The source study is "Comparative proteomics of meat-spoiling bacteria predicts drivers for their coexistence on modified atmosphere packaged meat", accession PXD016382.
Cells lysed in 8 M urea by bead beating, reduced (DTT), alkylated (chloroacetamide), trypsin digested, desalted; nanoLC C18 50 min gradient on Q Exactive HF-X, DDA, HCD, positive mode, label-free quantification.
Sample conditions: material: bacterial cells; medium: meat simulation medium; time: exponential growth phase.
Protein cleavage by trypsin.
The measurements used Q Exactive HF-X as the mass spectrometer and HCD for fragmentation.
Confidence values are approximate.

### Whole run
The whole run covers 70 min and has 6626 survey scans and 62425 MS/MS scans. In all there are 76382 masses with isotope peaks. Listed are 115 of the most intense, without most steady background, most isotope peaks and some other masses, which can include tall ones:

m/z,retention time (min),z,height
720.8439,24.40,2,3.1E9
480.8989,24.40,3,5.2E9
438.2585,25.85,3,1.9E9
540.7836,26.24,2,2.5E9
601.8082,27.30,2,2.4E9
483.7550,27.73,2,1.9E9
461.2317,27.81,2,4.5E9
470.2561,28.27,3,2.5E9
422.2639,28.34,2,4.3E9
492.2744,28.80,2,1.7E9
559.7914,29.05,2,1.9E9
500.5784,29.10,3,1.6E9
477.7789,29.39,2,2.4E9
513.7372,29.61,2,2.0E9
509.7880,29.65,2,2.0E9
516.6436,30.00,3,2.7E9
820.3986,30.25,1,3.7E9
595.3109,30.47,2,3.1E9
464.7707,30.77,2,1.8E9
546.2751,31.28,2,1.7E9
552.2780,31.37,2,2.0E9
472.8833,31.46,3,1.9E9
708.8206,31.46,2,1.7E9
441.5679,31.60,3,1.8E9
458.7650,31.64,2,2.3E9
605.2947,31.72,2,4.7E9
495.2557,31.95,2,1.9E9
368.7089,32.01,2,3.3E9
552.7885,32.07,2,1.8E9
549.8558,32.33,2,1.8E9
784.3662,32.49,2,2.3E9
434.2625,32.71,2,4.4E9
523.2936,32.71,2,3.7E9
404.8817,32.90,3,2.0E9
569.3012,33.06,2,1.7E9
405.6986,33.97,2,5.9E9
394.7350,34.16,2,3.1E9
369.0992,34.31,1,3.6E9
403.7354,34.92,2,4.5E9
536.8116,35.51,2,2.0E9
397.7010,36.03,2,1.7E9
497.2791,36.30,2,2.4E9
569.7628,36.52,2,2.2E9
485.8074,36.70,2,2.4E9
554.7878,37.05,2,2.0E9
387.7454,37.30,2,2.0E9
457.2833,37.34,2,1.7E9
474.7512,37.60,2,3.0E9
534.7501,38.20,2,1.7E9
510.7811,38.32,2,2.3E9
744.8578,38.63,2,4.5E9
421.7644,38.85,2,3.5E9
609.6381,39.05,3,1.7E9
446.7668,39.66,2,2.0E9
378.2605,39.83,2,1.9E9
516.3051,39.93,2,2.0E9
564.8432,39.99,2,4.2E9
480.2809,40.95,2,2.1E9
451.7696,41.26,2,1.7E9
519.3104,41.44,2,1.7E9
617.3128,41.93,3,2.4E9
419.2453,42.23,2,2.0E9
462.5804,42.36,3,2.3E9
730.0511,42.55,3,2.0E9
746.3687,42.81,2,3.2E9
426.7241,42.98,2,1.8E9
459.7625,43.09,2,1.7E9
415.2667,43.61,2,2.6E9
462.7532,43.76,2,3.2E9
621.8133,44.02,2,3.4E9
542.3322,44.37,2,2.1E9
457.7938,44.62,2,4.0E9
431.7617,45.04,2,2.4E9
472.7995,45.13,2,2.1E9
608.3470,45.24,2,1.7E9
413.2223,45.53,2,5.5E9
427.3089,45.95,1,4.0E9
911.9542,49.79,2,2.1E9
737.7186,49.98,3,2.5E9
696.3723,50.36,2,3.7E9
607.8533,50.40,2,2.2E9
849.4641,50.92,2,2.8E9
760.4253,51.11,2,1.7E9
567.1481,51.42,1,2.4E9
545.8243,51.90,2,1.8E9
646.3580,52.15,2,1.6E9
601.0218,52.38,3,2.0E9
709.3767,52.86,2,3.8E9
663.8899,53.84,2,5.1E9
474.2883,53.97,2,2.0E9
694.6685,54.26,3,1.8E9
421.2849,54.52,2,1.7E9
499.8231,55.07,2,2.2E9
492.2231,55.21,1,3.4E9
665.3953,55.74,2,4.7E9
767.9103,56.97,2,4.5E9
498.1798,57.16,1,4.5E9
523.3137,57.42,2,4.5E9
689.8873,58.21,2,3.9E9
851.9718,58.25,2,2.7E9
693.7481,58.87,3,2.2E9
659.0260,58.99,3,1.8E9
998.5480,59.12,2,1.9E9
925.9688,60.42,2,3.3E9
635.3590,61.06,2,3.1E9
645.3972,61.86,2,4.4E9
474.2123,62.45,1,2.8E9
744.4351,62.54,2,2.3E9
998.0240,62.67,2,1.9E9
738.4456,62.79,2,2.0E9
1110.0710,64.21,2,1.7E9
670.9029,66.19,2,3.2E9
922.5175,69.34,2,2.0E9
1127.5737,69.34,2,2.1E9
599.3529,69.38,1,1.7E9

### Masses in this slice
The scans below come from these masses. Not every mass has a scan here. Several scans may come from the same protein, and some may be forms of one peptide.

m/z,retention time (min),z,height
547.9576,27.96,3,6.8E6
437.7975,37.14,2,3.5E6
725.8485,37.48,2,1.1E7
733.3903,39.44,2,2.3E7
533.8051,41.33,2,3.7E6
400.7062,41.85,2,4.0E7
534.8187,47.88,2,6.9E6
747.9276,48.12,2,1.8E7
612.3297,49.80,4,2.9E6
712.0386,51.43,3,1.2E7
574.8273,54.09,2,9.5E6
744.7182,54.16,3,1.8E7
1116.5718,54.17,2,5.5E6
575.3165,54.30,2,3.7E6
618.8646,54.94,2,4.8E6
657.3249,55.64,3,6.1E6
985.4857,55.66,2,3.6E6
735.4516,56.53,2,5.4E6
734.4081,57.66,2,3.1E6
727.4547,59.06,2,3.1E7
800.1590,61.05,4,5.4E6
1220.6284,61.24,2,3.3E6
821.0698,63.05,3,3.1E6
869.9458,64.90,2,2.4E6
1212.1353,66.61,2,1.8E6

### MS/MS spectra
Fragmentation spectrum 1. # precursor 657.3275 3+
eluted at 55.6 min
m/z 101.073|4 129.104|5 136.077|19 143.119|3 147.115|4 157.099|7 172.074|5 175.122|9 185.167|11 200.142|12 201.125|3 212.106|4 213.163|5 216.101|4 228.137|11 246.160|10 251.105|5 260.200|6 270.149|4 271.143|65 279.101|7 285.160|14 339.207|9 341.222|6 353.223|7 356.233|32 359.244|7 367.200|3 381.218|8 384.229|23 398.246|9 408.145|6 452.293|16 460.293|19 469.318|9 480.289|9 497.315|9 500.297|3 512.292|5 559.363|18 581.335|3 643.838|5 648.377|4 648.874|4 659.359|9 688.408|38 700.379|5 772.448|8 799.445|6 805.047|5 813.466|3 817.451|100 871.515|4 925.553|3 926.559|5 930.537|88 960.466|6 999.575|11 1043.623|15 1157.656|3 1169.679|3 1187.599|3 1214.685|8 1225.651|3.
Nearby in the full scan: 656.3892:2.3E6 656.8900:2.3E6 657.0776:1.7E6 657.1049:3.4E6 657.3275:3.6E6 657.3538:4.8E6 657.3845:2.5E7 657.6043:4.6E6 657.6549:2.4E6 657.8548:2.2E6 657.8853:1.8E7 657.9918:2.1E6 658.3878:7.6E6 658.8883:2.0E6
Peak assignments: 175.122 = y1 +R, 960.466 = y8, 1187.599 = y10 +QV, 643.838 = y11^2 +V, 700.379 = y12^2 +L, 279.101 = b2 +YD, 408.145 = b3 +E, 251.105 = a2, 101.073 = immonium Q, 136.077 = immonium Y
Call: YDEYLVQVSHDFEGLR
Confidence in the match: 90%
Source protein: Putative gluconeogenesis factor (RAK27_08760, A0AAW9K2P0)
Likely interfering peptide: VGNLLEEVTIAR, 2+, precursor 657.39. Ions: 157.099 = b2, 246.160 = y2, 271.143 = b3, 359.244 = y3, 384.229 = b4, 460.293 = y4, 497.315 = b5, 559.363 = y5, 688.408 = y6, 817.451 = y7, 930.537 = y8, 1043.623 = y9, 1214.685 = y11

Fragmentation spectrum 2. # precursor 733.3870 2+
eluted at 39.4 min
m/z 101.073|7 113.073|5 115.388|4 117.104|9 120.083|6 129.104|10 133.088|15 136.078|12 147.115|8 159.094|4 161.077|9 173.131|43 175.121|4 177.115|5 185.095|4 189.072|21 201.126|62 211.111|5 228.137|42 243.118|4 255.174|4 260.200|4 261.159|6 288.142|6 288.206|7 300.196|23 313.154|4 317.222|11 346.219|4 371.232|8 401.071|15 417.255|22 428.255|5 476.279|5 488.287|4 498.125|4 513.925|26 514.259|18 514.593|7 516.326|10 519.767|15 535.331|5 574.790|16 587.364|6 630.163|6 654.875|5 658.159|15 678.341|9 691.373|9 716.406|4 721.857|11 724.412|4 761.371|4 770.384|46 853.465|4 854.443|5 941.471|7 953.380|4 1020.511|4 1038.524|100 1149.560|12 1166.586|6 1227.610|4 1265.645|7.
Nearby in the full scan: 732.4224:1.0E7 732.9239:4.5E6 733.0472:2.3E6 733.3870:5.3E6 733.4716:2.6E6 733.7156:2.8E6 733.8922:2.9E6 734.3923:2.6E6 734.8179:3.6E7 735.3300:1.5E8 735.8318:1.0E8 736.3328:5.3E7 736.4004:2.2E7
Peak assignments: 147.115 = y1 +K, 260.200 = y2 +L, 476.279 = y4 +SE, 691.373 = y6 +SQ, 854.443 = y7 +Y, 941.471 = y8 +S, 1038.524 = y9 +P, 519.767 = y9^2, 1166.586 = y10 +Q, 1265.645 = y11 +V, 201.126 = b2 +SI, 300.196 = b3 +V, 428.255 = b4 +Q, 129.104 = y1-H2O, 371.232 = y3-H2O, 1020.511 = y9-H2O, 1149.560 = y10-NH3, 574.790 = y10-H2O^2, 173.131 = a2, 185.095 = internal PS, 228.137 = internal VQ, 313.154 = internal QPS, 101.073 = immonium Q, 136.078 = immonium Y
Call: SIVQPSYSQSELK
Confidence in the match: 90%
Source protein: tRNA (Adenine(22)-N(1))-methyltransferase TrmK (RAK27_04770, A0AAW9JZA4)

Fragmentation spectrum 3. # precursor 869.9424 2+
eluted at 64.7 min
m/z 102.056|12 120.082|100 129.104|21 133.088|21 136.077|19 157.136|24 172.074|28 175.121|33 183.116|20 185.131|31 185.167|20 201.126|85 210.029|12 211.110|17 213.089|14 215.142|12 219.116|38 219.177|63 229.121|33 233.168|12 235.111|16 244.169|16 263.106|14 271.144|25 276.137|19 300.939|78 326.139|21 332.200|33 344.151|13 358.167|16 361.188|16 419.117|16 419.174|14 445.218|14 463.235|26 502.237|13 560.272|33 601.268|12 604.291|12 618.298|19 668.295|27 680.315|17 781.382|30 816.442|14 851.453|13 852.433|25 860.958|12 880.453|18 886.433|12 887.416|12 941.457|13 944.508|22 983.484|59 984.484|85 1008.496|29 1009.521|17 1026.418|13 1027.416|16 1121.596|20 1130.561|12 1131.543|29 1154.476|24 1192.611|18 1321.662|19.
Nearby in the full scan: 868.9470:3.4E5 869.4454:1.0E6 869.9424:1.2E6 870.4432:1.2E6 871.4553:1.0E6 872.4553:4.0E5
Peak assignments: 175.121 = y1 +R, 668.295 = y5, 781.382 = y6 +L, 880.453 = y7 +V, 1121.596 = y9 +IQ, 172.074 = b2 +GN, 271.144 = b3 +V, 618.298 = b6 +FEA, 604.291 = y5-CH4SO, 944.508 = y8-CH4SO, 601.268 = b6-NH3, 102.056 = immonium E, 120.082 = immonium F
Call: GNVFEAIQVLSQM(ox)MR
Confidence in the match: 50%
Other possibilities: GNVFEAIQVLSQMM(ox)R (prob. 40%)
Source protein: Putative gluconeogenesis factor (RAK27_08760, A0AAW9K2P0)

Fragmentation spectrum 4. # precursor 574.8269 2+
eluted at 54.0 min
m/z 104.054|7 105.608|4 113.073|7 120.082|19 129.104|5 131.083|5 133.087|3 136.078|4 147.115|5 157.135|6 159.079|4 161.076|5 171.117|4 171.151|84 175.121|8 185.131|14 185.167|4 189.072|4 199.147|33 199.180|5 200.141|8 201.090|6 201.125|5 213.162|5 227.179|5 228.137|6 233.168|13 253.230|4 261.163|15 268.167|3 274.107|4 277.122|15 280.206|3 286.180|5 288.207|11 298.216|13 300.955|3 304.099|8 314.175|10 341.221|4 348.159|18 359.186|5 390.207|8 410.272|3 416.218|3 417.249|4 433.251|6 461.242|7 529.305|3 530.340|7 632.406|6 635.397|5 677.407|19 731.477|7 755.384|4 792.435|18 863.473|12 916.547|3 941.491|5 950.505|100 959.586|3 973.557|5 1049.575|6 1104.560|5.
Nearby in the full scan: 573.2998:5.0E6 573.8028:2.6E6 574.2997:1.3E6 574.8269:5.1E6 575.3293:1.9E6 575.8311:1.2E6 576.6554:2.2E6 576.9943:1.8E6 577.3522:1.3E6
Peak assignments: 175.121 = y1 +R, 288.207 = y2 +L, 417.249 = y3 +E, 530.340 = y4 +L, 677.407 = y5 +F, 792.435 = y6 +D, 863.473 = y7 +A, 950.505 = y8 +S, 1049.575 = y9 +V, 199.147 = b2 +VV, 286.180 = b3 +S, 268.167 = b3-H2O, 171.151 = a2, 131.083 = internal SA-CO, 159.079 = internal SA, 233.168 = internal FL-CO, 261.163 = internal FL, 274.107 = internal SAD, 390.207 = internal FLE, 120.082 = immonium F
Call: VVSADFLELR
Confidence in the match: 99%
Source protein: Putative gluconeogenesis factor (RAK27_08760, A0AAW9K2P0)

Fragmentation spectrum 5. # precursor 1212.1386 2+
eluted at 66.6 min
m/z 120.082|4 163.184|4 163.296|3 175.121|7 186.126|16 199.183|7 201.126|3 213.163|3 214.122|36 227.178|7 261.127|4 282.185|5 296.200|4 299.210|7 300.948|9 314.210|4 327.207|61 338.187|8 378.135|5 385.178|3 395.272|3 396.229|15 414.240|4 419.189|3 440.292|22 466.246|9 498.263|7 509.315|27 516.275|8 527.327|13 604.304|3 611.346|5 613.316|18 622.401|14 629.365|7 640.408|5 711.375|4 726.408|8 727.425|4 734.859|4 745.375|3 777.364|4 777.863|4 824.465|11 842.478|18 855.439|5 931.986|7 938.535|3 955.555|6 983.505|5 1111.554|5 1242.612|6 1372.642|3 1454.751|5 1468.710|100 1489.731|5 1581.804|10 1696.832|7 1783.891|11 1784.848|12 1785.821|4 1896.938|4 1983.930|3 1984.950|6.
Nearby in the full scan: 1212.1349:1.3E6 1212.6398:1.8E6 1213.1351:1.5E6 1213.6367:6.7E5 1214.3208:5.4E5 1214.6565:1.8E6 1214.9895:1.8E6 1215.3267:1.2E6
Peak assignments: 175.121 = y1 +R, 338.187 = y2 +Y, 466.246 = y3 +Q, 613.316 = y4 +F, 726.408 = y5 +I, 855.439 = y6 +E, 983.505 = y7 +Q, 1111.554 = y8 +Q, 1242.612 = y9 +M, 1468.710 = y11 +PE, 734.859 = y11^2, 1581.804 = y12 +I, 1696.832 = y13 +D, 1896.938 = y15 +LS, 214.122 = b2 +NV, 327.207 = b3 +L, 440.292 = b4 +L, 527.327 = b5 +S, 640.408 = b6 +L, 842.478 = b8 +SD, 955.555 = b9 +I, 509.315 = b5-H2O, 622.401 = b6-H2O, 824.465 = b8-H2O, 938.535 = b9-NH3, 186.126 = a2, 299.210 = a3, 199.183 = internal LL-CO, 201.126 = internal LS, 213.163 = internal VL, 227.178 = internal LL, 296.200 = internal LLS-H2O, 314.210 = internal LLS, 120.082 = immonium F
Call: NVLLSLSDIPEMQQEIFQYR
Confidence in the match: 99%
Source protein: Putative gluconeogenesis factor (RAK27_08760, A0AAW9K2P0)

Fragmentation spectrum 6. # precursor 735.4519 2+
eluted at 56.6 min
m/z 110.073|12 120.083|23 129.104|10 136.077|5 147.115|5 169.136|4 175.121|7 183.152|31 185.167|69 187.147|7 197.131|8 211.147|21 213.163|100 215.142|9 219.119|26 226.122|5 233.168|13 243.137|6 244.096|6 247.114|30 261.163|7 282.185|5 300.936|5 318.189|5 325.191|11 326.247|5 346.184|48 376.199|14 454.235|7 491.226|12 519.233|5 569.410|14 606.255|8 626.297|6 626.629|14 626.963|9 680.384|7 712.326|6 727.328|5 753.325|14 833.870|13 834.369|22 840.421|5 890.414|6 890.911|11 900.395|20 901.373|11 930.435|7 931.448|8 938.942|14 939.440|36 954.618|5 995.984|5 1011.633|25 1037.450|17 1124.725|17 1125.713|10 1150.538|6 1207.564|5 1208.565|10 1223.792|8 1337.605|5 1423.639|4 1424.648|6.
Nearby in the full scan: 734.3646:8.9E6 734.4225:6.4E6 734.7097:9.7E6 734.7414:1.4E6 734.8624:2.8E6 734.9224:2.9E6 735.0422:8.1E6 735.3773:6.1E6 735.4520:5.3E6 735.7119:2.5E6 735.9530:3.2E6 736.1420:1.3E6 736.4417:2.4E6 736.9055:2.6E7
Peak assignments: 147.115 = y1 +K, 569.410 = y5, 954.618 = y10, 1011.633 = y11 +G, 1124.725 = y12 +I, 1223.792 = y13 +V, 247.114 = b2 +M(ox)V, 346.184 = b3 +V, 129.104 = y1-H2O, 282.185 = b3-CH4SO, 219.119 = a2, 318.189 = a3
Call: M(ox)VVIGGGTGLPVILK
Confidence in the match: 90%
Source protein: Putative gluconeogenesis factor (RAK27_08760, A0AAW9K2P0)
Likely interfering peptide: IVIPLNESGEIHFFDDNSR, 3+, precursor 734.71. Ions: 175.121 = y1, 213.163 = b2, 326.247 = b3, 376.199 = y3, 491.226 = y4, 606.255 = y5, 753.325 = y6, 900.395 = y7, 1150.538 = y9, 1423.639 = y12

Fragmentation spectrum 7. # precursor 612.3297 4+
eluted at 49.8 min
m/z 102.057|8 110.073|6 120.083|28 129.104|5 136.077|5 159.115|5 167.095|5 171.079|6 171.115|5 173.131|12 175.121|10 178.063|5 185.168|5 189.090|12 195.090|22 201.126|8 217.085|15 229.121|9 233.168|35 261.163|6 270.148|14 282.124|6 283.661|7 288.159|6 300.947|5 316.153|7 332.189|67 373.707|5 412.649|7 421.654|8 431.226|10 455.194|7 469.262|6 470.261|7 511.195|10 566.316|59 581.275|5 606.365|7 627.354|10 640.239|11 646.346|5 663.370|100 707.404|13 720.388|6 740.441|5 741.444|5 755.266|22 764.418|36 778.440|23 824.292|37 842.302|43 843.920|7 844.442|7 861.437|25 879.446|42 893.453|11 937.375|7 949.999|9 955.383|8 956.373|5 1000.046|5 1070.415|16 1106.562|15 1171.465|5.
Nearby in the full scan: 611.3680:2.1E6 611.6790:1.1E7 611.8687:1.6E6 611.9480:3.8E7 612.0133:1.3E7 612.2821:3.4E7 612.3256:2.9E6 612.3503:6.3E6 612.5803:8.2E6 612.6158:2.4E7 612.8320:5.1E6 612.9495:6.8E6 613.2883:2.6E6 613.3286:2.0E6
Peak assignments: 175.121 = y1 +R, 1106.562 = y9, 843.920 = y14^2, 893.453 = y15^2 +V, 949.999 = y16^2 +L, 261.163 = b2 +FI, 233.168 = a2, 102.057 = immonium E, 110.073 = immonium H, 120.083 = immonium F, 136.077 = immonium Y
Call: FISTVLVNTEHVPEGYLDKER
Confidence in the match: 80%
Source protein: Putative gluconeogenesis factor (RAK27_08760, A0AAW9K2P0), if the peptide is right
Likely interfering peptide: ANKAELIESVATSTGLTK, 3+, precursor 611.68. Ions: 627.354 = b6, 707.404 = y7, 740.441 = b7, 778.440 = y8

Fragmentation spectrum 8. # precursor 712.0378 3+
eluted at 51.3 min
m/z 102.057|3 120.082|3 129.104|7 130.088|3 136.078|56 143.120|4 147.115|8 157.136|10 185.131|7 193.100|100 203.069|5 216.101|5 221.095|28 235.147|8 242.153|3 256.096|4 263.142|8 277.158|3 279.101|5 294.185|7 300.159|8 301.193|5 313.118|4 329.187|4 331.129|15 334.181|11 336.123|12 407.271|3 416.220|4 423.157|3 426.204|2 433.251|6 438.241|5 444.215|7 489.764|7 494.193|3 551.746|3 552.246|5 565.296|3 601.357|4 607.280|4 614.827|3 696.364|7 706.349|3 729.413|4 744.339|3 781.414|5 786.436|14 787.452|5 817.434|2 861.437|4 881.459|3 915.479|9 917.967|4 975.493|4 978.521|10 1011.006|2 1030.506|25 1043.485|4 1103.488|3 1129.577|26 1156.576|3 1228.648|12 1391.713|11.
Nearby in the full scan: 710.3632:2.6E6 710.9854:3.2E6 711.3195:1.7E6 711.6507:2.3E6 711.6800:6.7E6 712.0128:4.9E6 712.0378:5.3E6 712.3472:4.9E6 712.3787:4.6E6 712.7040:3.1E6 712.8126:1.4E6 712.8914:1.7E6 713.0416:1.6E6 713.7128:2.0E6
Peak assignments: 147.115 = y1 +K, 438.241 = y3 +YQ, 881.459 = y7, 978.521 = y8 +P, 489.764 = y8^2, 861.437 = y15^2, 917.967 = y16^2 +I, 975.493 = y17^2 +D, 1011.006 = y18^2 +A, 185.131 = b2 +LA, 300.159 = b3 +D, 1043.485 = b10, 1156.576 = b11 +L, 129.104 = y1-H2O, 130.088 = y1-NH3, 157.136 = a2, 136.078 = immonium Y
Call: LADIGSDHAYLPC(cam)ALVYQK
Confidence in the match: 90%
Source protein: tRNA (Adenine(22)-N(1))-methyltransferase TrmK (RAK27_04770, A0AAW9JZA4)

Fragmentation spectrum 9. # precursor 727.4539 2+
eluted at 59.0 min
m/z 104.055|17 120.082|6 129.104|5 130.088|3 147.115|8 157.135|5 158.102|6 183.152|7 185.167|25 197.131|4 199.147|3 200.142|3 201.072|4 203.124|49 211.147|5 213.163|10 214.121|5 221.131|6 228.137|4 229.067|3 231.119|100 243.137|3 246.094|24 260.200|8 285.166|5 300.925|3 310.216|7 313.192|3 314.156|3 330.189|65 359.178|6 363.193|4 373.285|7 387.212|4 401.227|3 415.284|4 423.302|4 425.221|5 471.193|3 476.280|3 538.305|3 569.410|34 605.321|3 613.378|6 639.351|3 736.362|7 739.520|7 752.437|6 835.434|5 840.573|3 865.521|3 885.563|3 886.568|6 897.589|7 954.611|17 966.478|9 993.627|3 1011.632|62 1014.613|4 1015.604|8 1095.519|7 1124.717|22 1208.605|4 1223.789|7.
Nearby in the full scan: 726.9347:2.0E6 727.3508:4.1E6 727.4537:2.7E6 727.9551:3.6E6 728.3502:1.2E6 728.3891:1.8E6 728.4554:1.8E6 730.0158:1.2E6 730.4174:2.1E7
Relative to scan 6, this peptide measures about 16.00 Da lighter. Recurring here: scan 6's y1, y5, y10, y11, y12 and y13. Shifted by that mass: scan 6's b2 to 231.119, b3 to 330.189.
Peak assignments: 147.115 = y1 +K, 260.200 = y2 +L, 373.285 = y3 +I, 569.410 = y5 +PV, 739.520 = y7 +GL, 840.573 = y8 +T, 897.589 = y9 +G, 954.611 = y10 +G, 1011.632 = y11 +G, 1124.717 = y12 +I, 1223.789 = y13 +V, 231.119 = b2 +MV, 330.189 = b3 +V, 129.104 = y1-H2O, 130.088 = y1-NH3, 993.627 = y11-H2O, 203.124 = a2, 183.152 = internal LP-CO, 185.167 = internal VI-CO, 197.131 = internal PV, 199.147 = internal VV, 211.147 = internal LP, 213.163 = internal VI, 228.137 = internal IGG, 310.216 = internal LPV, 423.302 = internal LPVI, 104.055 = immonium M
Call: MVVIGGGTGLPVILK
Confidence in the match: 99%
Source protein: Putative gluconeogenesis factor (RAK27_08760, A0AAW9K2P0)
Likely interfering peptide: MNLEMVMELTDK, 2+, precursor 727.35. Ions: 246.094 = b2, 359.178 = b3, 363.193 = y3, 476.280 = y4, 605.321 = y5, 736.362 = y6, 835.434 = y7, 966.478 = y8, 1095.519 = y9, 1208.605 = y10

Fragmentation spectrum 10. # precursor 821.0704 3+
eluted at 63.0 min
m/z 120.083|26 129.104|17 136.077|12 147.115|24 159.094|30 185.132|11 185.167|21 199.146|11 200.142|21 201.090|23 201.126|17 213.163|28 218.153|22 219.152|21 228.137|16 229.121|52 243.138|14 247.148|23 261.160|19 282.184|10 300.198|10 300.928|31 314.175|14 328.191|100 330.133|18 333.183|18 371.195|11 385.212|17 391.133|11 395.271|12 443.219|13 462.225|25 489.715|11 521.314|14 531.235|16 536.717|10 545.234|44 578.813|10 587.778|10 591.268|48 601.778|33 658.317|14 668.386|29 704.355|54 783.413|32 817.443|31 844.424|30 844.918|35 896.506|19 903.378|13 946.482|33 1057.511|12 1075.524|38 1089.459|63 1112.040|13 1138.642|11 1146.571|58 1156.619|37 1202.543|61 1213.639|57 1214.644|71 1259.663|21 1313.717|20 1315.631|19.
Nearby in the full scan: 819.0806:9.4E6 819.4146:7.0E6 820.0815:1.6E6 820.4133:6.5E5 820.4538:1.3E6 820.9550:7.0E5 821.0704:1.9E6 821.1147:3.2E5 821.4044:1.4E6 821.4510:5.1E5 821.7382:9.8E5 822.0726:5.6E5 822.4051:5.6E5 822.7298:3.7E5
Peak assignments: 147.115 = y1 +K, 218.153 = y2 +A, 333.183 = y3 +D, 462.225 = y4 +E, 591.268 = y5 +E, 704.355 = y6 +L, 817.443 = y7 +L, 946.482 = y8 +E, 1075.524 = y9 +E, 1146.571 = y10 +A, 1259.663 = y11 +I, 1089.459 = b8, 545.234 = b8^2, 1202.543 = b9 +I, 601.778 = b9^2, 1315.631 = b10 +I, 658.317 = b10^2, 129.104 = y1-H2O, 200.142 = y2-H2O, 201.126 = y2-NH3, 1057.511 = y9-H2O, 536.717 = b8-NH3^2, 314.175 = internal IAE, 330.133 = internal AEE, 443.219 = internal IAEE, 136.077 = immonium Y, 159.094 = immonium W
Call: WLMDHDYQIIAEELLEEDAK
Confidence in the match: 99%
Source protein: tRNA (Adenine(22)-N(1))-methyltransferase TrmK (RAK27_04770, A0AAW9JZA4)

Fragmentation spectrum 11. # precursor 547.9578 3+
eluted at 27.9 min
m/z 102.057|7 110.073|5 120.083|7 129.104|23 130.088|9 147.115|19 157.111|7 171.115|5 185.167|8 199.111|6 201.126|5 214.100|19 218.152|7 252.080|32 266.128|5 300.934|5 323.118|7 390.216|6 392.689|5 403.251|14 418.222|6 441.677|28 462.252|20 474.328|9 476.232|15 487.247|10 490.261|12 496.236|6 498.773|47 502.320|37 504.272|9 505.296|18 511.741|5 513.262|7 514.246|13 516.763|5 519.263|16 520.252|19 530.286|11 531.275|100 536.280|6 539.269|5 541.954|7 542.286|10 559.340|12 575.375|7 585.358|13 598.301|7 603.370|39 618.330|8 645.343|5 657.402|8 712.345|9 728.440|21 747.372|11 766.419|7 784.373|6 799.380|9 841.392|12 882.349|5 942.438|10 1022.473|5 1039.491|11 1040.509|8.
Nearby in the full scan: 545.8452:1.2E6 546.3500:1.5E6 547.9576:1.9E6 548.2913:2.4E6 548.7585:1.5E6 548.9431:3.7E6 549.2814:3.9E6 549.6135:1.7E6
Peak assignments: 147.115 = y1 +K, 218.152 = y2 +A, 598.301 = y5 +NHE, 712.345 = y6 +N, 841.392 = y7 +E, 942.438 = y8 +T, 1039.491 = y9 +P, 520.252 = y9^2, 403.251 = b3 +RVF, 502.320 = b4 +V, 603.370 = b5 +T, 129.104 = y1-H2O, 130.088 = y1-NH3, 201.126 = y2-NH3, 1022.473 = y9-NH3, 511.741 = y9-NH3^2, 585.358 = b5-H2O, 474.328 = a4, 575.375 = a5, 541.954 = prec-H2O^3, 542.286 = prec-NH3^3, 102.057 = immonium E, 110.073 = immonium H, 120.083 = immonium F
Call: RVFVTPTENNHEAK
Confidence in the match: 99%
Source protein: Putative gluconeogenesis factor (RAK27_08760, A0AAW9K2P0)

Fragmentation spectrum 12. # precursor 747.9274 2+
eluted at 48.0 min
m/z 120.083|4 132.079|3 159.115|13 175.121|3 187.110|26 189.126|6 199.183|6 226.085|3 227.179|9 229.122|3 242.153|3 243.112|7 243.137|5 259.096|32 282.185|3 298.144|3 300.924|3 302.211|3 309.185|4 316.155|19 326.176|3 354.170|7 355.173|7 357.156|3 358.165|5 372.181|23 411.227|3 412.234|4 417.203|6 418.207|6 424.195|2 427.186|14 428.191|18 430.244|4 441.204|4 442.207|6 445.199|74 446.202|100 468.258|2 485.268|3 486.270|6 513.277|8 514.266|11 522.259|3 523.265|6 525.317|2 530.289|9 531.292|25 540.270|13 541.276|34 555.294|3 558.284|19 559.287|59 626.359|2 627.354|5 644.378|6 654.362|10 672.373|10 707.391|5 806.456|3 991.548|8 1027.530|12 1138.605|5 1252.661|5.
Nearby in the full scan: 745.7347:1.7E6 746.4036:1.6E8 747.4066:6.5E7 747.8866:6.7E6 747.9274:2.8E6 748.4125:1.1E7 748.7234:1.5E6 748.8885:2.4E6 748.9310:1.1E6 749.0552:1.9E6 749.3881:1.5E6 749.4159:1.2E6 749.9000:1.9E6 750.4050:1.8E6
Peak assignments: 175.121 = y1 +R, 1027.530 = y9, 514.266 = y9^2, 227.179 = b2 +LI, 199.183 = a2
Call: LILQPNIGEENVR
Confidence in the match: 90%
Source protein: tRNA (Adenine(22)-N(1))-methyltransferase TrmK (RAK27_04770, A0AAW9JZA4)

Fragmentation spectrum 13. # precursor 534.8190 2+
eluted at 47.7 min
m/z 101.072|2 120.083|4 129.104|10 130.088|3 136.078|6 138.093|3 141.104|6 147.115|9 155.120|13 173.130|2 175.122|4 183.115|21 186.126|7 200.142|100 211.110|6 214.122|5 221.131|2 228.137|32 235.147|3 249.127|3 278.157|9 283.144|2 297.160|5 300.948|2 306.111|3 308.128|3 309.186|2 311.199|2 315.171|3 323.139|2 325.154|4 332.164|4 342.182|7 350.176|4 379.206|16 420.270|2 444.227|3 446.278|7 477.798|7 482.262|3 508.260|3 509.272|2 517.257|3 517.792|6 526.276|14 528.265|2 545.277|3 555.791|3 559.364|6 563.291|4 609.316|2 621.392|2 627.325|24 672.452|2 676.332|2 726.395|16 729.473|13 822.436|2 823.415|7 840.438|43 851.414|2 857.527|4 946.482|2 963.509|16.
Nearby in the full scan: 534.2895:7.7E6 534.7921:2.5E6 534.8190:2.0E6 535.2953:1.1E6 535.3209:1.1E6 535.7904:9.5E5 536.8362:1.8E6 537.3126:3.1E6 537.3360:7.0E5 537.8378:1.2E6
Peak assignments: 175.122 = y1 +R, 446.278 = y4 +SAL, 559.364 = y5 +I, 672.452 = y6 +L, 729.473 = y7 +G, 857.527 = y8 +Q, 477.798 = y9^2 +P, 323.139 = b3-NH3, 101.072 = immonium Q
Call: NPQGLISALR
Confidence in the match: 90%
Source protein: Protease HtpX homolog (htpX, A0AAW9JVF6)
Likely interfering peptide: NLNVTFTMK, 2+, precursor 534.29. Ions: 147.115 = y1, 228.137 = b2, 278.157 = y2, 342.182 = b3, 379.206 = y3, 526.276 = y4, 627.325 = y5, 726.395 = y6, 840.438 = y7

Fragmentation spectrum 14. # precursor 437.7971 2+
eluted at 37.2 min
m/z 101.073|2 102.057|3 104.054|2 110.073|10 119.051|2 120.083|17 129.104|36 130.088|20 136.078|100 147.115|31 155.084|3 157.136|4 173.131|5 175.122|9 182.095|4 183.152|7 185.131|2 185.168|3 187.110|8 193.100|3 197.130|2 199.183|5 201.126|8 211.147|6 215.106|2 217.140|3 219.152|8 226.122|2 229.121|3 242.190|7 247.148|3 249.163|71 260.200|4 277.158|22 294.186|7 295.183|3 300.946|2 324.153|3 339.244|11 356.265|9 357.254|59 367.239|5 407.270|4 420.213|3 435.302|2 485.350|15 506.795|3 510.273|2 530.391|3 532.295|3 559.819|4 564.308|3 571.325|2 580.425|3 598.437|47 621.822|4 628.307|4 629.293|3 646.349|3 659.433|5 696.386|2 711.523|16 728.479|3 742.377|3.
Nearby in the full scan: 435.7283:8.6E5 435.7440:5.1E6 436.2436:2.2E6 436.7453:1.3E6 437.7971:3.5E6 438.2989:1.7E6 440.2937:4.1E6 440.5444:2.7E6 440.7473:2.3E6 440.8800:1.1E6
Peak assignments: 147.115 = y1 +K, 260.200 = y2 +I, 357.254 = y3 +P, 485.350 = y4 +K, 598.437 = y5 +L, 711.523 = y6 +L, 356.265 = y6^2, 277.158 = b2 +YL, 728.479 = b6, 129.104 = y1-H2O, 130.088 = y1-NH3, 242.190 = y2-H2O, 339.244 = y3-H2O, 249.163 = a2, 183.152 = internal PI-CO, 211.147 = internal PI, 136.078 = immonium Y
Call: YLLKPIK
Confidence in the match: 99%
Source protein: LytTR family DNA-binding domain-containing protein (RAK27_00810, A0AAW9K1C9)

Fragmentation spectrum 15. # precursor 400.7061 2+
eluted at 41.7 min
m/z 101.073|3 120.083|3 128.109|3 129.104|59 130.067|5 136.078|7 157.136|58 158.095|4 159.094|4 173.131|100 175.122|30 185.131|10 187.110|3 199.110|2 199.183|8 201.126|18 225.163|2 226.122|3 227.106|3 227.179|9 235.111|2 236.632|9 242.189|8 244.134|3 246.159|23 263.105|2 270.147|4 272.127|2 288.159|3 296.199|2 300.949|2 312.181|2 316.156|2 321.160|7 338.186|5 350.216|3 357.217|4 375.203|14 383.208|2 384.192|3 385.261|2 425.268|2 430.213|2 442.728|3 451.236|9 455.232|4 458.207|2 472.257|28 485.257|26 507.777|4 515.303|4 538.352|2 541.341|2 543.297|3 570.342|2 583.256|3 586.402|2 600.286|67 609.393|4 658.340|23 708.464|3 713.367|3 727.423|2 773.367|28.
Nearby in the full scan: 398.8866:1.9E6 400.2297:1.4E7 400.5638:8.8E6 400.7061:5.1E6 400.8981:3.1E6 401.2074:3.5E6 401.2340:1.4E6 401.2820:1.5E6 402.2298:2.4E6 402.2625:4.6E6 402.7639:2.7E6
Peak assignments: 175.122 = y1 +R, 312.181 = y2 +H, 600.286 = y5 +NSS, 713.367 = y6 +L, 201.126 = b2 +SL, 158.095 = y1-NH3, 235.111 = y4-NH3^2, 583.256 = y5-NH3, 384.192 = b4-H2O, 173.131 = a2
Call: SLNSSHR
Confidence in the match: 30%
Source protein: Uncharacterized protein (BTBSAS_80125, A0A2X0QQ16, Brochothrix thermosphacta), if the peptide is right

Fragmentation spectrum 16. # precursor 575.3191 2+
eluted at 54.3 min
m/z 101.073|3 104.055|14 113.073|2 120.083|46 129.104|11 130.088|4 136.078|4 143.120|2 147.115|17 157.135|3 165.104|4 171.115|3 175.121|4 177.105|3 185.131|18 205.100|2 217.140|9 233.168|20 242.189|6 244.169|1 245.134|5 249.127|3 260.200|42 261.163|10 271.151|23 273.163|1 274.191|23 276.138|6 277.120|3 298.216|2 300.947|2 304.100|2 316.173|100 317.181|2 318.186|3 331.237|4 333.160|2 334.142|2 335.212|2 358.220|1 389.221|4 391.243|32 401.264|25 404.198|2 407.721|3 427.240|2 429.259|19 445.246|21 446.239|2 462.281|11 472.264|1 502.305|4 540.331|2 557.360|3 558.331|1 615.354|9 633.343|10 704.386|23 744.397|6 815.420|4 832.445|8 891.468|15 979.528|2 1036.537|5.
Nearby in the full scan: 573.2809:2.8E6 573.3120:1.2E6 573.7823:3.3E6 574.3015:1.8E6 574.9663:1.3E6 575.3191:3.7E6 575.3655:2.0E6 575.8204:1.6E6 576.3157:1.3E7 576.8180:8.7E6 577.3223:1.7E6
Peak assignments: 175.121 = y1 +R, 274.191 = y2 +V, 389.221 = y3 +D, 502.305 = y4 +I, 633.343 = y5 +M, 317.181 = y5^2, 704.386 = y6 +A, 832.445 = y7 +Q, 1036.537 = y9 +GF, 171.115 = b2 +LG, 318.186 = b3 +F, 815.420 = y7-NH3, 407.721 = y7-H2O^2, 143.120 = a2, 316.173 = internal AMI, 333.160 = internal GFQ, 404.198 = internal GFQA, 101.073 = immonium Q, 104.055 = immonium M, 120.083 = immonium F
Call: LGFQAMIDVR
Confidence in the match: 90%
Source protein: tRNA (Adenine(22)-N(1))-methyltransferase TrmK (RAK27_04770, A0AAW9JZA4)

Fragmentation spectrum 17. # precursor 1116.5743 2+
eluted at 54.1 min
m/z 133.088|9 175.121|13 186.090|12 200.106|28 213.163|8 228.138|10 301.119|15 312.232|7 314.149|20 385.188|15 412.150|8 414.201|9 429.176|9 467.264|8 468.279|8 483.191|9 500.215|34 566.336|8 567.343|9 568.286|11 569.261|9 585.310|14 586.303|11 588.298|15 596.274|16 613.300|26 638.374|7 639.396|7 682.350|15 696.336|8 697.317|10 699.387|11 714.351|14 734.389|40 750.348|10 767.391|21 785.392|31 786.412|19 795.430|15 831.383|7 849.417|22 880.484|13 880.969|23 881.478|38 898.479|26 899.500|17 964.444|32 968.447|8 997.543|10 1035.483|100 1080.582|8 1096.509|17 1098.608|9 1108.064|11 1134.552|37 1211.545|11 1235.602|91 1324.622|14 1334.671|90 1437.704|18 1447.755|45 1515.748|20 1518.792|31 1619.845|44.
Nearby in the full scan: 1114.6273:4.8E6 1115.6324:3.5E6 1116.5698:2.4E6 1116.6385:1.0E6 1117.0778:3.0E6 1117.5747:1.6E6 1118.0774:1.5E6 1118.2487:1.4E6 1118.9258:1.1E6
Peak assignments: 175.121 = y1 +R, 734.389 = y8, 849.417 = y9 +D, 964.444 = y10 +D, 1035.483 = y11 +A, 1134.552 = y12 +V, 1235.602 = y13 +T, 1334.671 = y14 +V, 1447.755 = y15 +I, 1518.792 = y16 +A, 1619.845 = y17 +T, 200.106 = b2 +AQ, 314.149 = b3 +N, 385.188 = b4 +A, 500.215 = b5 +D, 613.300 = b6 +I, 714.351 = b7 +T, 785.392 = b8 +A, 898.479 = b9 +I, 997.543 = b10 +V, 483.191 = b5-NH3, 596.274 = b6-NH3, 696.336 = b7-H2O, 697.317 = b7-NH3, 1080.582 = b11-H2O, 585.310 = a6, 1108.064 = prec-NH3^2, 186.090 = internal NA, 213.163 = internal IV, 301.119 = internal NAD, 414.201 = internal NADI, 429.176 = internal QNAD
Call: AQNADITAIVTVADDGGSSGTLR
Confidence in the match: 99%
Source protein: Putative gluconeogenesis factor (RAK27_08760, A0AAW9K2P0)

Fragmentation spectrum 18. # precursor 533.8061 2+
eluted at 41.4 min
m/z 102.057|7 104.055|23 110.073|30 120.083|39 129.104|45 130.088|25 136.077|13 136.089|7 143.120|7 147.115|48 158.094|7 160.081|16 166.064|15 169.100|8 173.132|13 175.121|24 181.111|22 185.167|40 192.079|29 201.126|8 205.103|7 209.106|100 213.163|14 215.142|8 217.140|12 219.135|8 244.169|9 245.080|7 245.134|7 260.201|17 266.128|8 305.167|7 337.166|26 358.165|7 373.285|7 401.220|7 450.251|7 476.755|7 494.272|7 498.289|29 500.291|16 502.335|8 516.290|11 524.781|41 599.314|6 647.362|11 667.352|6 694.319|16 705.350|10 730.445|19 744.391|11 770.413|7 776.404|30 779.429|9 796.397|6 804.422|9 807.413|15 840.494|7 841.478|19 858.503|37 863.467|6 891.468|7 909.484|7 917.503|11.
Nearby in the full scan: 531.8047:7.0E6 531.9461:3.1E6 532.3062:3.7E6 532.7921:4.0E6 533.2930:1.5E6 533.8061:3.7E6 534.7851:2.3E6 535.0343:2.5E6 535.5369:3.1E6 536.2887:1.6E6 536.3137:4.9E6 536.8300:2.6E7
Peak assignments: 147.115 = y1 +K, 260.201 = y2 +L, 373.285 = y3 +L, 502.335 = y4 +E, 730.445 = y6 +LD, 858.503 = y7 +Q, 498.289 = y8^2 +H, 209.106 = b2 +AH, 337.166 = b3 +Q, 450.251 = b4 +L, 694.319 = b6 +DE, 807.413 = b7 +L, 129.104 = y1-H2O, 130.088 = y1-NH3, 840.494 = y7-H2O, 841.478 = y7-NH3, 181.111 = a2, 245.080 = internal DE, 266.128 = internal HQ, 358.165 = internal LDE, 102.057 = immonium E, 110.073 = immonium H
Call: AHQLDELLK
Confidence in the match: 99%
Source protein: LytTR family DNA-binding domain-containing protein (RAK27_00810, A0AAW9K1C9)

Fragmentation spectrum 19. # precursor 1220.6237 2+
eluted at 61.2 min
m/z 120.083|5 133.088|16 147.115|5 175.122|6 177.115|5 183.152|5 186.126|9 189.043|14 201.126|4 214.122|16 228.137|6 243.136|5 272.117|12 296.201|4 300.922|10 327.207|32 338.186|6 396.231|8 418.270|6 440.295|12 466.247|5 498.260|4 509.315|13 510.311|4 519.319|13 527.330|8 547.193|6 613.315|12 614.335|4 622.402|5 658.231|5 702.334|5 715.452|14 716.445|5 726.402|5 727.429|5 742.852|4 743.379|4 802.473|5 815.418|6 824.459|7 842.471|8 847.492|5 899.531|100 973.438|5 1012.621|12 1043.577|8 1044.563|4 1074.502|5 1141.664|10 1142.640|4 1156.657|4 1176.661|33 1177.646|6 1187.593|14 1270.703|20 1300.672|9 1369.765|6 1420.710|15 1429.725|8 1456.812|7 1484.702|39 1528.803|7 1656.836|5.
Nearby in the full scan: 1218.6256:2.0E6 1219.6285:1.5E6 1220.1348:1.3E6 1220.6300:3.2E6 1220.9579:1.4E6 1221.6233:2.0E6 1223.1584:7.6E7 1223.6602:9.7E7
Peak assignments: 175.122 = y1 +R, 338.186 = y2 +Y, 466.247 = y3 +Q, 613.315 = y4 +F, 726.402 = y5 +I, 1484.702 = y11, 742.852 = y11^2, 214.122 = b2 +NV, 327.207 = b3 +L, 440.295 = b4 +L, 527.330 = b5 +S, 842.471 = b8 +LSD, 1420.710 = y11-CH4SO, 509.315 = b5-H2O, 622.402 = b6-H2O, 824.459 = b8-H2O, 186.126 = a2, 120.083 = immonium F
Call: NVLLSLSDIPEM(ox)QQEIFQYR via the M+1 peak
Confidence in the match: 85%
Source protein: Putative gluconeogenesis factor (RAK27_08760, A0AAW9K2P0)

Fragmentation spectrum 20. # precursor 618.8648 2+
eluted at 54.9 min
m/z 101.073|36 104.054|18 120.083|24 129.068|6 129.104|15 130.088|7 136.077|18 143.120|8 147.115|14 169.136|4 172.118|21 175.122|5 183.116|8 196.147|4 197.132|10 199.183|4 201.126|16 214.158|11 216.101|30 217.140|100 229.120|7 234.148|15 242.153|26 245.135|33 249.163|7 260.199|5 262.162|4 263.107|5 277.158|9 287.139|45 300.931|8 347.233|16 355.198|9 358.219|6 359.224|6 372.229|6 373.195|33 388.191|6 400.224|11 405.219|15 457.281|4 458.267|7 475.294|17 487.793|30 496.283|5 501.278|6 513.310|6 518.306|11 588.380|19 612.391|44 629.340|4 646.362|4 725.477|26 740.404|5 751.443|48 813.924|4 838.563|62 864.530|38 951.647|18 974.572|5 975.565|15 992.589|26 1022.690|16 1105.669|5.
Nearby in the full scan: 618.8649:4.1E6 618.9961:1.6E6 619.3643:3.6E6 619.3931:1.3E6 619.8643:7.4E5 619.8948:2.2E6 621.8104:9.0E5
Peak assignments: 147.115 = y1 +K, 234.148 = y2 +S, 347.233 = y3 +I, 475.294 = y4 +Q, 588.380 = y5 +L, 751.443 = y6 +Y, 864.530 = y7 +I, 992.589 = y8 +Q, 1105.669 = y9 +L, 245.135 = b2 +ML, 373.195 = b3 +Q, 129.104 = y1-H2O, 130.088 = y1-NH3, 457.281 = y4-H2O, 458.267 = y4-NH3, 974.572 = y8-H2O, 975.565 = y8-NH3, 487.793 = y8-H2O^2, 217.140 = a2, 183.116 = internal IS-H2O, 201.126 = internal IS, 214.158 = internal LQ-CO, 242.153 = internal LQ, 249.163 = internal IY-CO, 277.158 = internal IY, 405.219 = internal QIY, 518.306 = internal LQIY, 101.073 = immonium Q, 104.054 = immonium M, 136.077 = immonium Y
Call: MLQIYLQISK
Confidence in the match: 99%
Source protein: YdiK family protein (RAK27_09120, A0AAW9JQR0)

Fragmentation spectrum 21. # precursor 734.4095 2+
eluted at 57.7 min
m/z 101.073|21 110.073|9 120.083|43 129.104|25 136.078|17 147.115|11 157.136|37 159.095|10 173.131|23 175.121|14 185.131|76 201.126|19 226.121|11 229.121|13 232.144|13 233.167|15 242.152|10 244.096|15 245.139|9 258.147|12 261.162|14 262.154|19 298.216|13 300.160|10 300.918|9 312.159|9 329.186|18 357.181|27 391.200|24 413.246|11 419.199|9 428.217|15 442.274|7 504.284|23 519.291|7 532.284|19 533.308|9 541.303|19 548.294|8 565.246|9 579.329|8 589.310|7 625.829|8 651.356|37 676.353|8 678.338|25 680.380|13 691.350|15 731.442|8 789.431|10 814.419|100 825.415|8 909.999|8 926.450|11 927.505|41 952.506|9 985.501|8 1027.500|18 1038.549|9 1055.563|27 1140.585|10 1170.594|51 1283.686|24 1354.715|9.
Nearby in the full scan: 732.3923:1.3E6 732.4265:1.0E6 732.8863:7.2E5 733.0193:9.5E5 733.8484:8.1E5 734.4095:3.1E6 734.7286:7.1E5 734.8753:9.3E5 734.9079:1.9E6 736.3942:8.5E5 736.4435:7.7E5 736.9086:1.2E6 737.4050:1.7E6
Peak assignments: 175.121 = y1 +R, 262.154 = y2 +S, 391.200 = y3 +E, 504.284 = y4 +I, 651.356 = y5 +F, 814.419 = y6 +Y, 927.505 = y7 +I, 1055.563 = y8 +Q, 1170.594 = y9 +D, 1283.686 = y10 +L, 1354.715 = y11 +A, 185.131 = b2 +IA, 298.216 = b3 +L, 413.246 = b4 +D, 541.303 = b5 +Q, 1038.549 = y8-NH3, 157.136 = a2, 201.126 = internal LD-CO, 229.121 = internal LD, 233.167 = internal FI-CO, 242.152 = internal QI, 244.096 = internal DQ, 261.162 = internal FI, 300.160 = internal ALD, 357.181 = internal LDQ, 428.217 = internal ALDQ, 101.073 = immonium Q, 120.083 = immonium F, 136.078 = immonium Y
Call: IALDQIYFIESR
Confidence in the match: 99%
Source protein: LytTR family DNA-binding domain-containing protein (RAK27_00810, A0AAW9K1C9)

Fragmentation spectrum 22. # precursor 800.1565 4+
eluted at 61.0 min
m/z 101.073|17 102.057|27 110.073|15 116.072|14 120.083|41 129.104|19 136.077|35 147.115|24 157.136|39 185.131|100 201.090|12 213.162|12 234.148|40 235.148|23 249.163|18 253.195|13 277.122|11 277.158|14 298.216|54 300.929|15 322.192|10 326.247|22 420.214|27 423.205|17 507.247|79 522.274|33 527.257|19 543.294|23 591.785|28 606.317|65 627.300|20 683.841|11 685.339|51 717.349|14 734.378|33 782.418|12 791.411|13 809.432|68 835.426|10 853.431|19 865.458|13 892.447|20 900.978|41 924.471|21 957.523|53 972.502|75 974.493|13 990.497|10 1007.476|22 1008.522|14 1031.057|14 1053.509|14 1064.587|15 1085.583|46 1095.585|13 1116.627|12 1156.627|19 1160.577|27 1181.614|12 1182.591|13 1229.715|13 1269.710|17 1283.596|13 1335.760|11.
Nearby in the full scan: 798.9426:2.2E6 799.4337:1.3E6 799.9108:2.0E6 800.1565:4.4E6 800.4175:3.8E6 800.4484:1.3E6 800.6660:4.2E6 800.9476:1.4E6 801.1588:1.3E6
Peak assignments: 147.115 = y1 +K, 234.148 = y2 +S, 420.214 = y4 +GE, 507.247 = y5 +S, 606.317 = y6 +V, 734.378 = y7 +Q, 835.426 = y8 +T, 892.447 = y9 +G, 1007.476 = y10 +D, 1283.596 = y12 +FE, 423.205 = b4, 522.274 = b5 +V, 685.339 = b6 +Y, 853.431 = b8 +PA, 924.471 = b9 +A, 1053.509 = b10 +E, 527.257 = b10^2, 591.785 = b11^2 +E, 627.300 = b12^2 +A, 683.841 = b13^2 +L, 865.458 = b16^2 +ILH, 900.978 = b17^2 +A, 957.523 = b18^2 +I, 1031.057 = b19^2 +F, 1095.585 = b20^2 +E, 1181.614 = b22^2 +DG, 129.104 = y1-H2O, 717.349 = y7-NH3, 157.136 = internal AL-CO, 185.131 = internal AL, 201.090 = internal AE, 277.122 = internal FE, 298.216 = internal ALI, 322.192 = internal LHA, 101.073 = immonium Q, 102.057 = immonium E, 110.073 = immonium H, 120.083 = immonium F, 136.077 = immonium Y
Call: VEGHVYPAAEEALILHAIFEDGTQVSGESK via the M+1 peak
Confidence in the match: 90%
Source protein: Putative gluconeogenesis factor (RAK27_08760, A0AAW9K2P0)

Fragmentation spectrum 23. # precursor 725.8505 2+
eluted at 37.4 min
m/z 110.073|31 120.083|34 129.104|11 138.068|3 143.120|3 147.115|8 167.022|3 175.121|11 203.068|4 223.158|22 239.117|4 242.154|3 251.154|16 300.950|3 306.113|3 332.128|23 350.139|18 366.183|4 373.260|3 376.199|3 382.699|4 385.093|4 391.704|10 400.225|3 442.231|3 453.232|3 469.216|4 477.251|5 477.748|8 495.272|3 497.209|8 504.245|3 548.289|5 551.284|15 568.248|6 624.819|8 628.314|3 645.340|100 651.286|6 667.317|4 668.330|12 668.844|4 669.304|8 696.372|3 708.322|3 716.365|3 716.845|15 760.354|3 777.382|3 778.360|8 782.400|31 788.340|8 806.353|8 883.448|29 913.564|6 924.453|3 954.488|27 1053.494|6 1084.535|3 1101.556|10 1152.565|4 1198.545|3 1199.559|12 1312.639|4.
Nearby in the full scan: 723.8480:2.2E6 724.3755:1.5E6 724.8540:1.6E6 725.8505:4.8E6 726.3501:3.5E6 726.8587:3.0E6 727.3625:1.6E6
Peak assignments: 175.121 = y1 +R, 376.199 = y3 +SN, 477.251 = y4 +T, 548.289 = y5 +A, 645.340 = y6 +P, 782.400 = y7 +H, 391.704 = y7^2, 883.448 = y8 +T, 442.231 = y8^2, 954.488 = y9 +A, 477.748 = y9^2, 1101.556 = y10 +F, 551.284 = y10^2, 624.819 = y11^2 +F, 668.330 = y12^2 +S, 203.068 = b2 +DS, 350.139 = b3 +F, 497.209 = b4 +F, 568.248 = b5 +A, 669.304 = b6 +T, 806.353 = b7 +H, 628.314 = y6-NH3, 382.699 = y7-H2O^2, 1084.535 = y10-NH3, 332.128 = b3-H2O, 651.286 = b6-H2O, 788.340 = b7-H2O, 469.216 = a4, 778.360 = a7, 716.845 = prec-H2O^2, 239.117 = internal TH, 366.183 = internal FFA, 110.073 = immonium H, 120.083 = immonium F
Call: DSFFATHPATSNR
Confidence in the match: 99%
Source protein: Protease HtpX homolog (htpX, A0AAW9JVF6)

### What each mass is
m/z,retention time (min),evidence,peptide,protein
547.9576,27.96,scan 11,RVFVTPTENNHEAK,Putative gluconeogenesis factor (A0AAW9K2P0)
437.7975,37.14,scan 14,YLLKPIK,LytTR family DNA-binding domain-containing protein (A0AAW9K1C9)
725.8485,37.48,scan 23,DSFFATHPATSNR,htpX
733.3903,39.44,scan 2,SIVQPSYSQSELK,tRNA (Adenine(22)-N(1))-methyltransferase TrmK (A0AAW9JZA4)
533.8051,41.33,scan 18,AHQLDELLK,LytTR family DNA-binding domain-containing protein (A0AAW9K1C9)
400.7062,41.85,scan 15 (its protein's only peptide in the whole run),SLNSSHR (only a guess),"Uncharacterized protein (A0A2X0QQ16), if the peptide is right (rests on one peptide)"
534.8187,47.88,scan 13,NPQGLISALR,htpX
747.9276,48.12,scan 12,LILQPNIGEENVR,tRNA (Adenine(22)-N(1))-methyltransferase TrmK (A0AAW9JZA4)
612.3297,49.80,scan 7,FISTVLVNTEHVPEGYLDKER (uncertain),"Putative gluconeogenesis factor (A0AAW9K2P0), if the peptide is right"
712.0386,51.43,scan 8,LADIGSDHAYLPC(cam)ALVYQK,tRNA (Adenine(22)-N(1))-methyltransferase TrmK (A0AAW9JZA4)
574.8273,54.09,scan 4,VVSADFLELR,Putative gluconeogenesis factor (A0AAW9K2P0)
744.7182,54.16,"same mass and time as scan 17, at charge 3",AQNADITAIVTVADDGGSSGTLR,Putative gluconeogenesis factor (A0AAW9K2P0)
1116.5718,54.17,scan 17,AQNADITAIVTVADDGGSSGTLR,Putative gluconeogenesis factor (A0AAW9K2P0)
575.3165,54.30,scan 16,LGFQAMIDVR,tRNA (Adenine(22)-N(1))-methyltransferase TrmK (A0AAW9JZA4)
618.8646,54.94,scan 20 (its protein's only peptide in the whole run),MLQIYLQISK,YdiK family protein (A0AAW9JQR0) (rests on one peptide)
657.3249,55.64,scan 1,YDEYLVQVSHDFEGLR,Putative gluconeogenesis factor (A0AAW9K2P0)
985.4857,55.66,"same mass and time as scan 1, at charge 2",YDEYLVQVSHDFEGLR,Putative gluconeogenesis factor (A0AAW9K2P0)
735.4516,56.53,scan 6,M(ox)VVIGGGTGLPVILK,Putative gluconeogenesis factor (A0AAW9K2P0)
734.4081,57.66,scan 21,IALDQIYFIESR,LytTR family DNA-binding domain-containing protein (A0AAW9K1C9)
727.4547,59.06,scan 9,MVVIGGGTGLPVILK,Putative gluconeogenesis factor (A0AAW9K2P0)
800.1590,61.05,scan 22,VEGHVYPAAEEALILHAIFEDGTQVSGESK via the M+1 peak,Putative gluconeogenesis factor (A0AAW9K2P0)
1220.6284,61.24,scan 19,NVLLSLSDIPEM(ox)QQEIFQYR via the M+1 peak,Putative gluconeogenesis factor (A0AAW9K2P0)
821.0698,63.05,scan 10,WLMDHDYQIIAEELLEEDAK,tRNA (Adenine(22)-N(1))-methyltransferase TrmK (A0AAW9JZA4)
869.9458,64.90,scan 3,GNVFEAIQVLSQM(ox)MR (site uncertain),Putative gluconeogenesis factor (A0AAW9K2P0)
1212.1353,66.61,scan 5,NVLLSLSDIPEMQQEIFQYR,Putative gluconeogenesis factor (A0AAW9K2P0)

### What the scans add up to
- Scans 1, 3, 4, 5, 6, 9, 11, 17, 19 and 22: 8 peptides of Putative gluconeogenesis factor (RAK27_08760, A0AAW9K2P0). These scans cover residues 12-26, 30-52, 65-84, 110-154, 164-177, 277-292 and 298-307 of its 331 residues. Scan 7 may belong here too.
- Scans 2, 8, 10, 12 and 16: 5 peptides of tRNA (Adenine(22)-N(1))-methyltransferase TrmK (RAK27_04770, A0AAW9JZA4). These scans cover residues 23-41, 66-75, 121-133, 135-154 and 164-176 of its 233 residues.
- Scans 13 and 23: 2 peptides of Protease HtpX homolog (htpX, A0AAW9JVF6). These scans cover residues 239-248 and 281-293 of its 300 residues.
- Scans 14, 18 and 21: 3 peptides of LytTR family DNA-binding domain-containing protein (RAK27_00810, A0AAW9K1C9). These scans cover residues 104-119 and 141-152 of its 239 residues.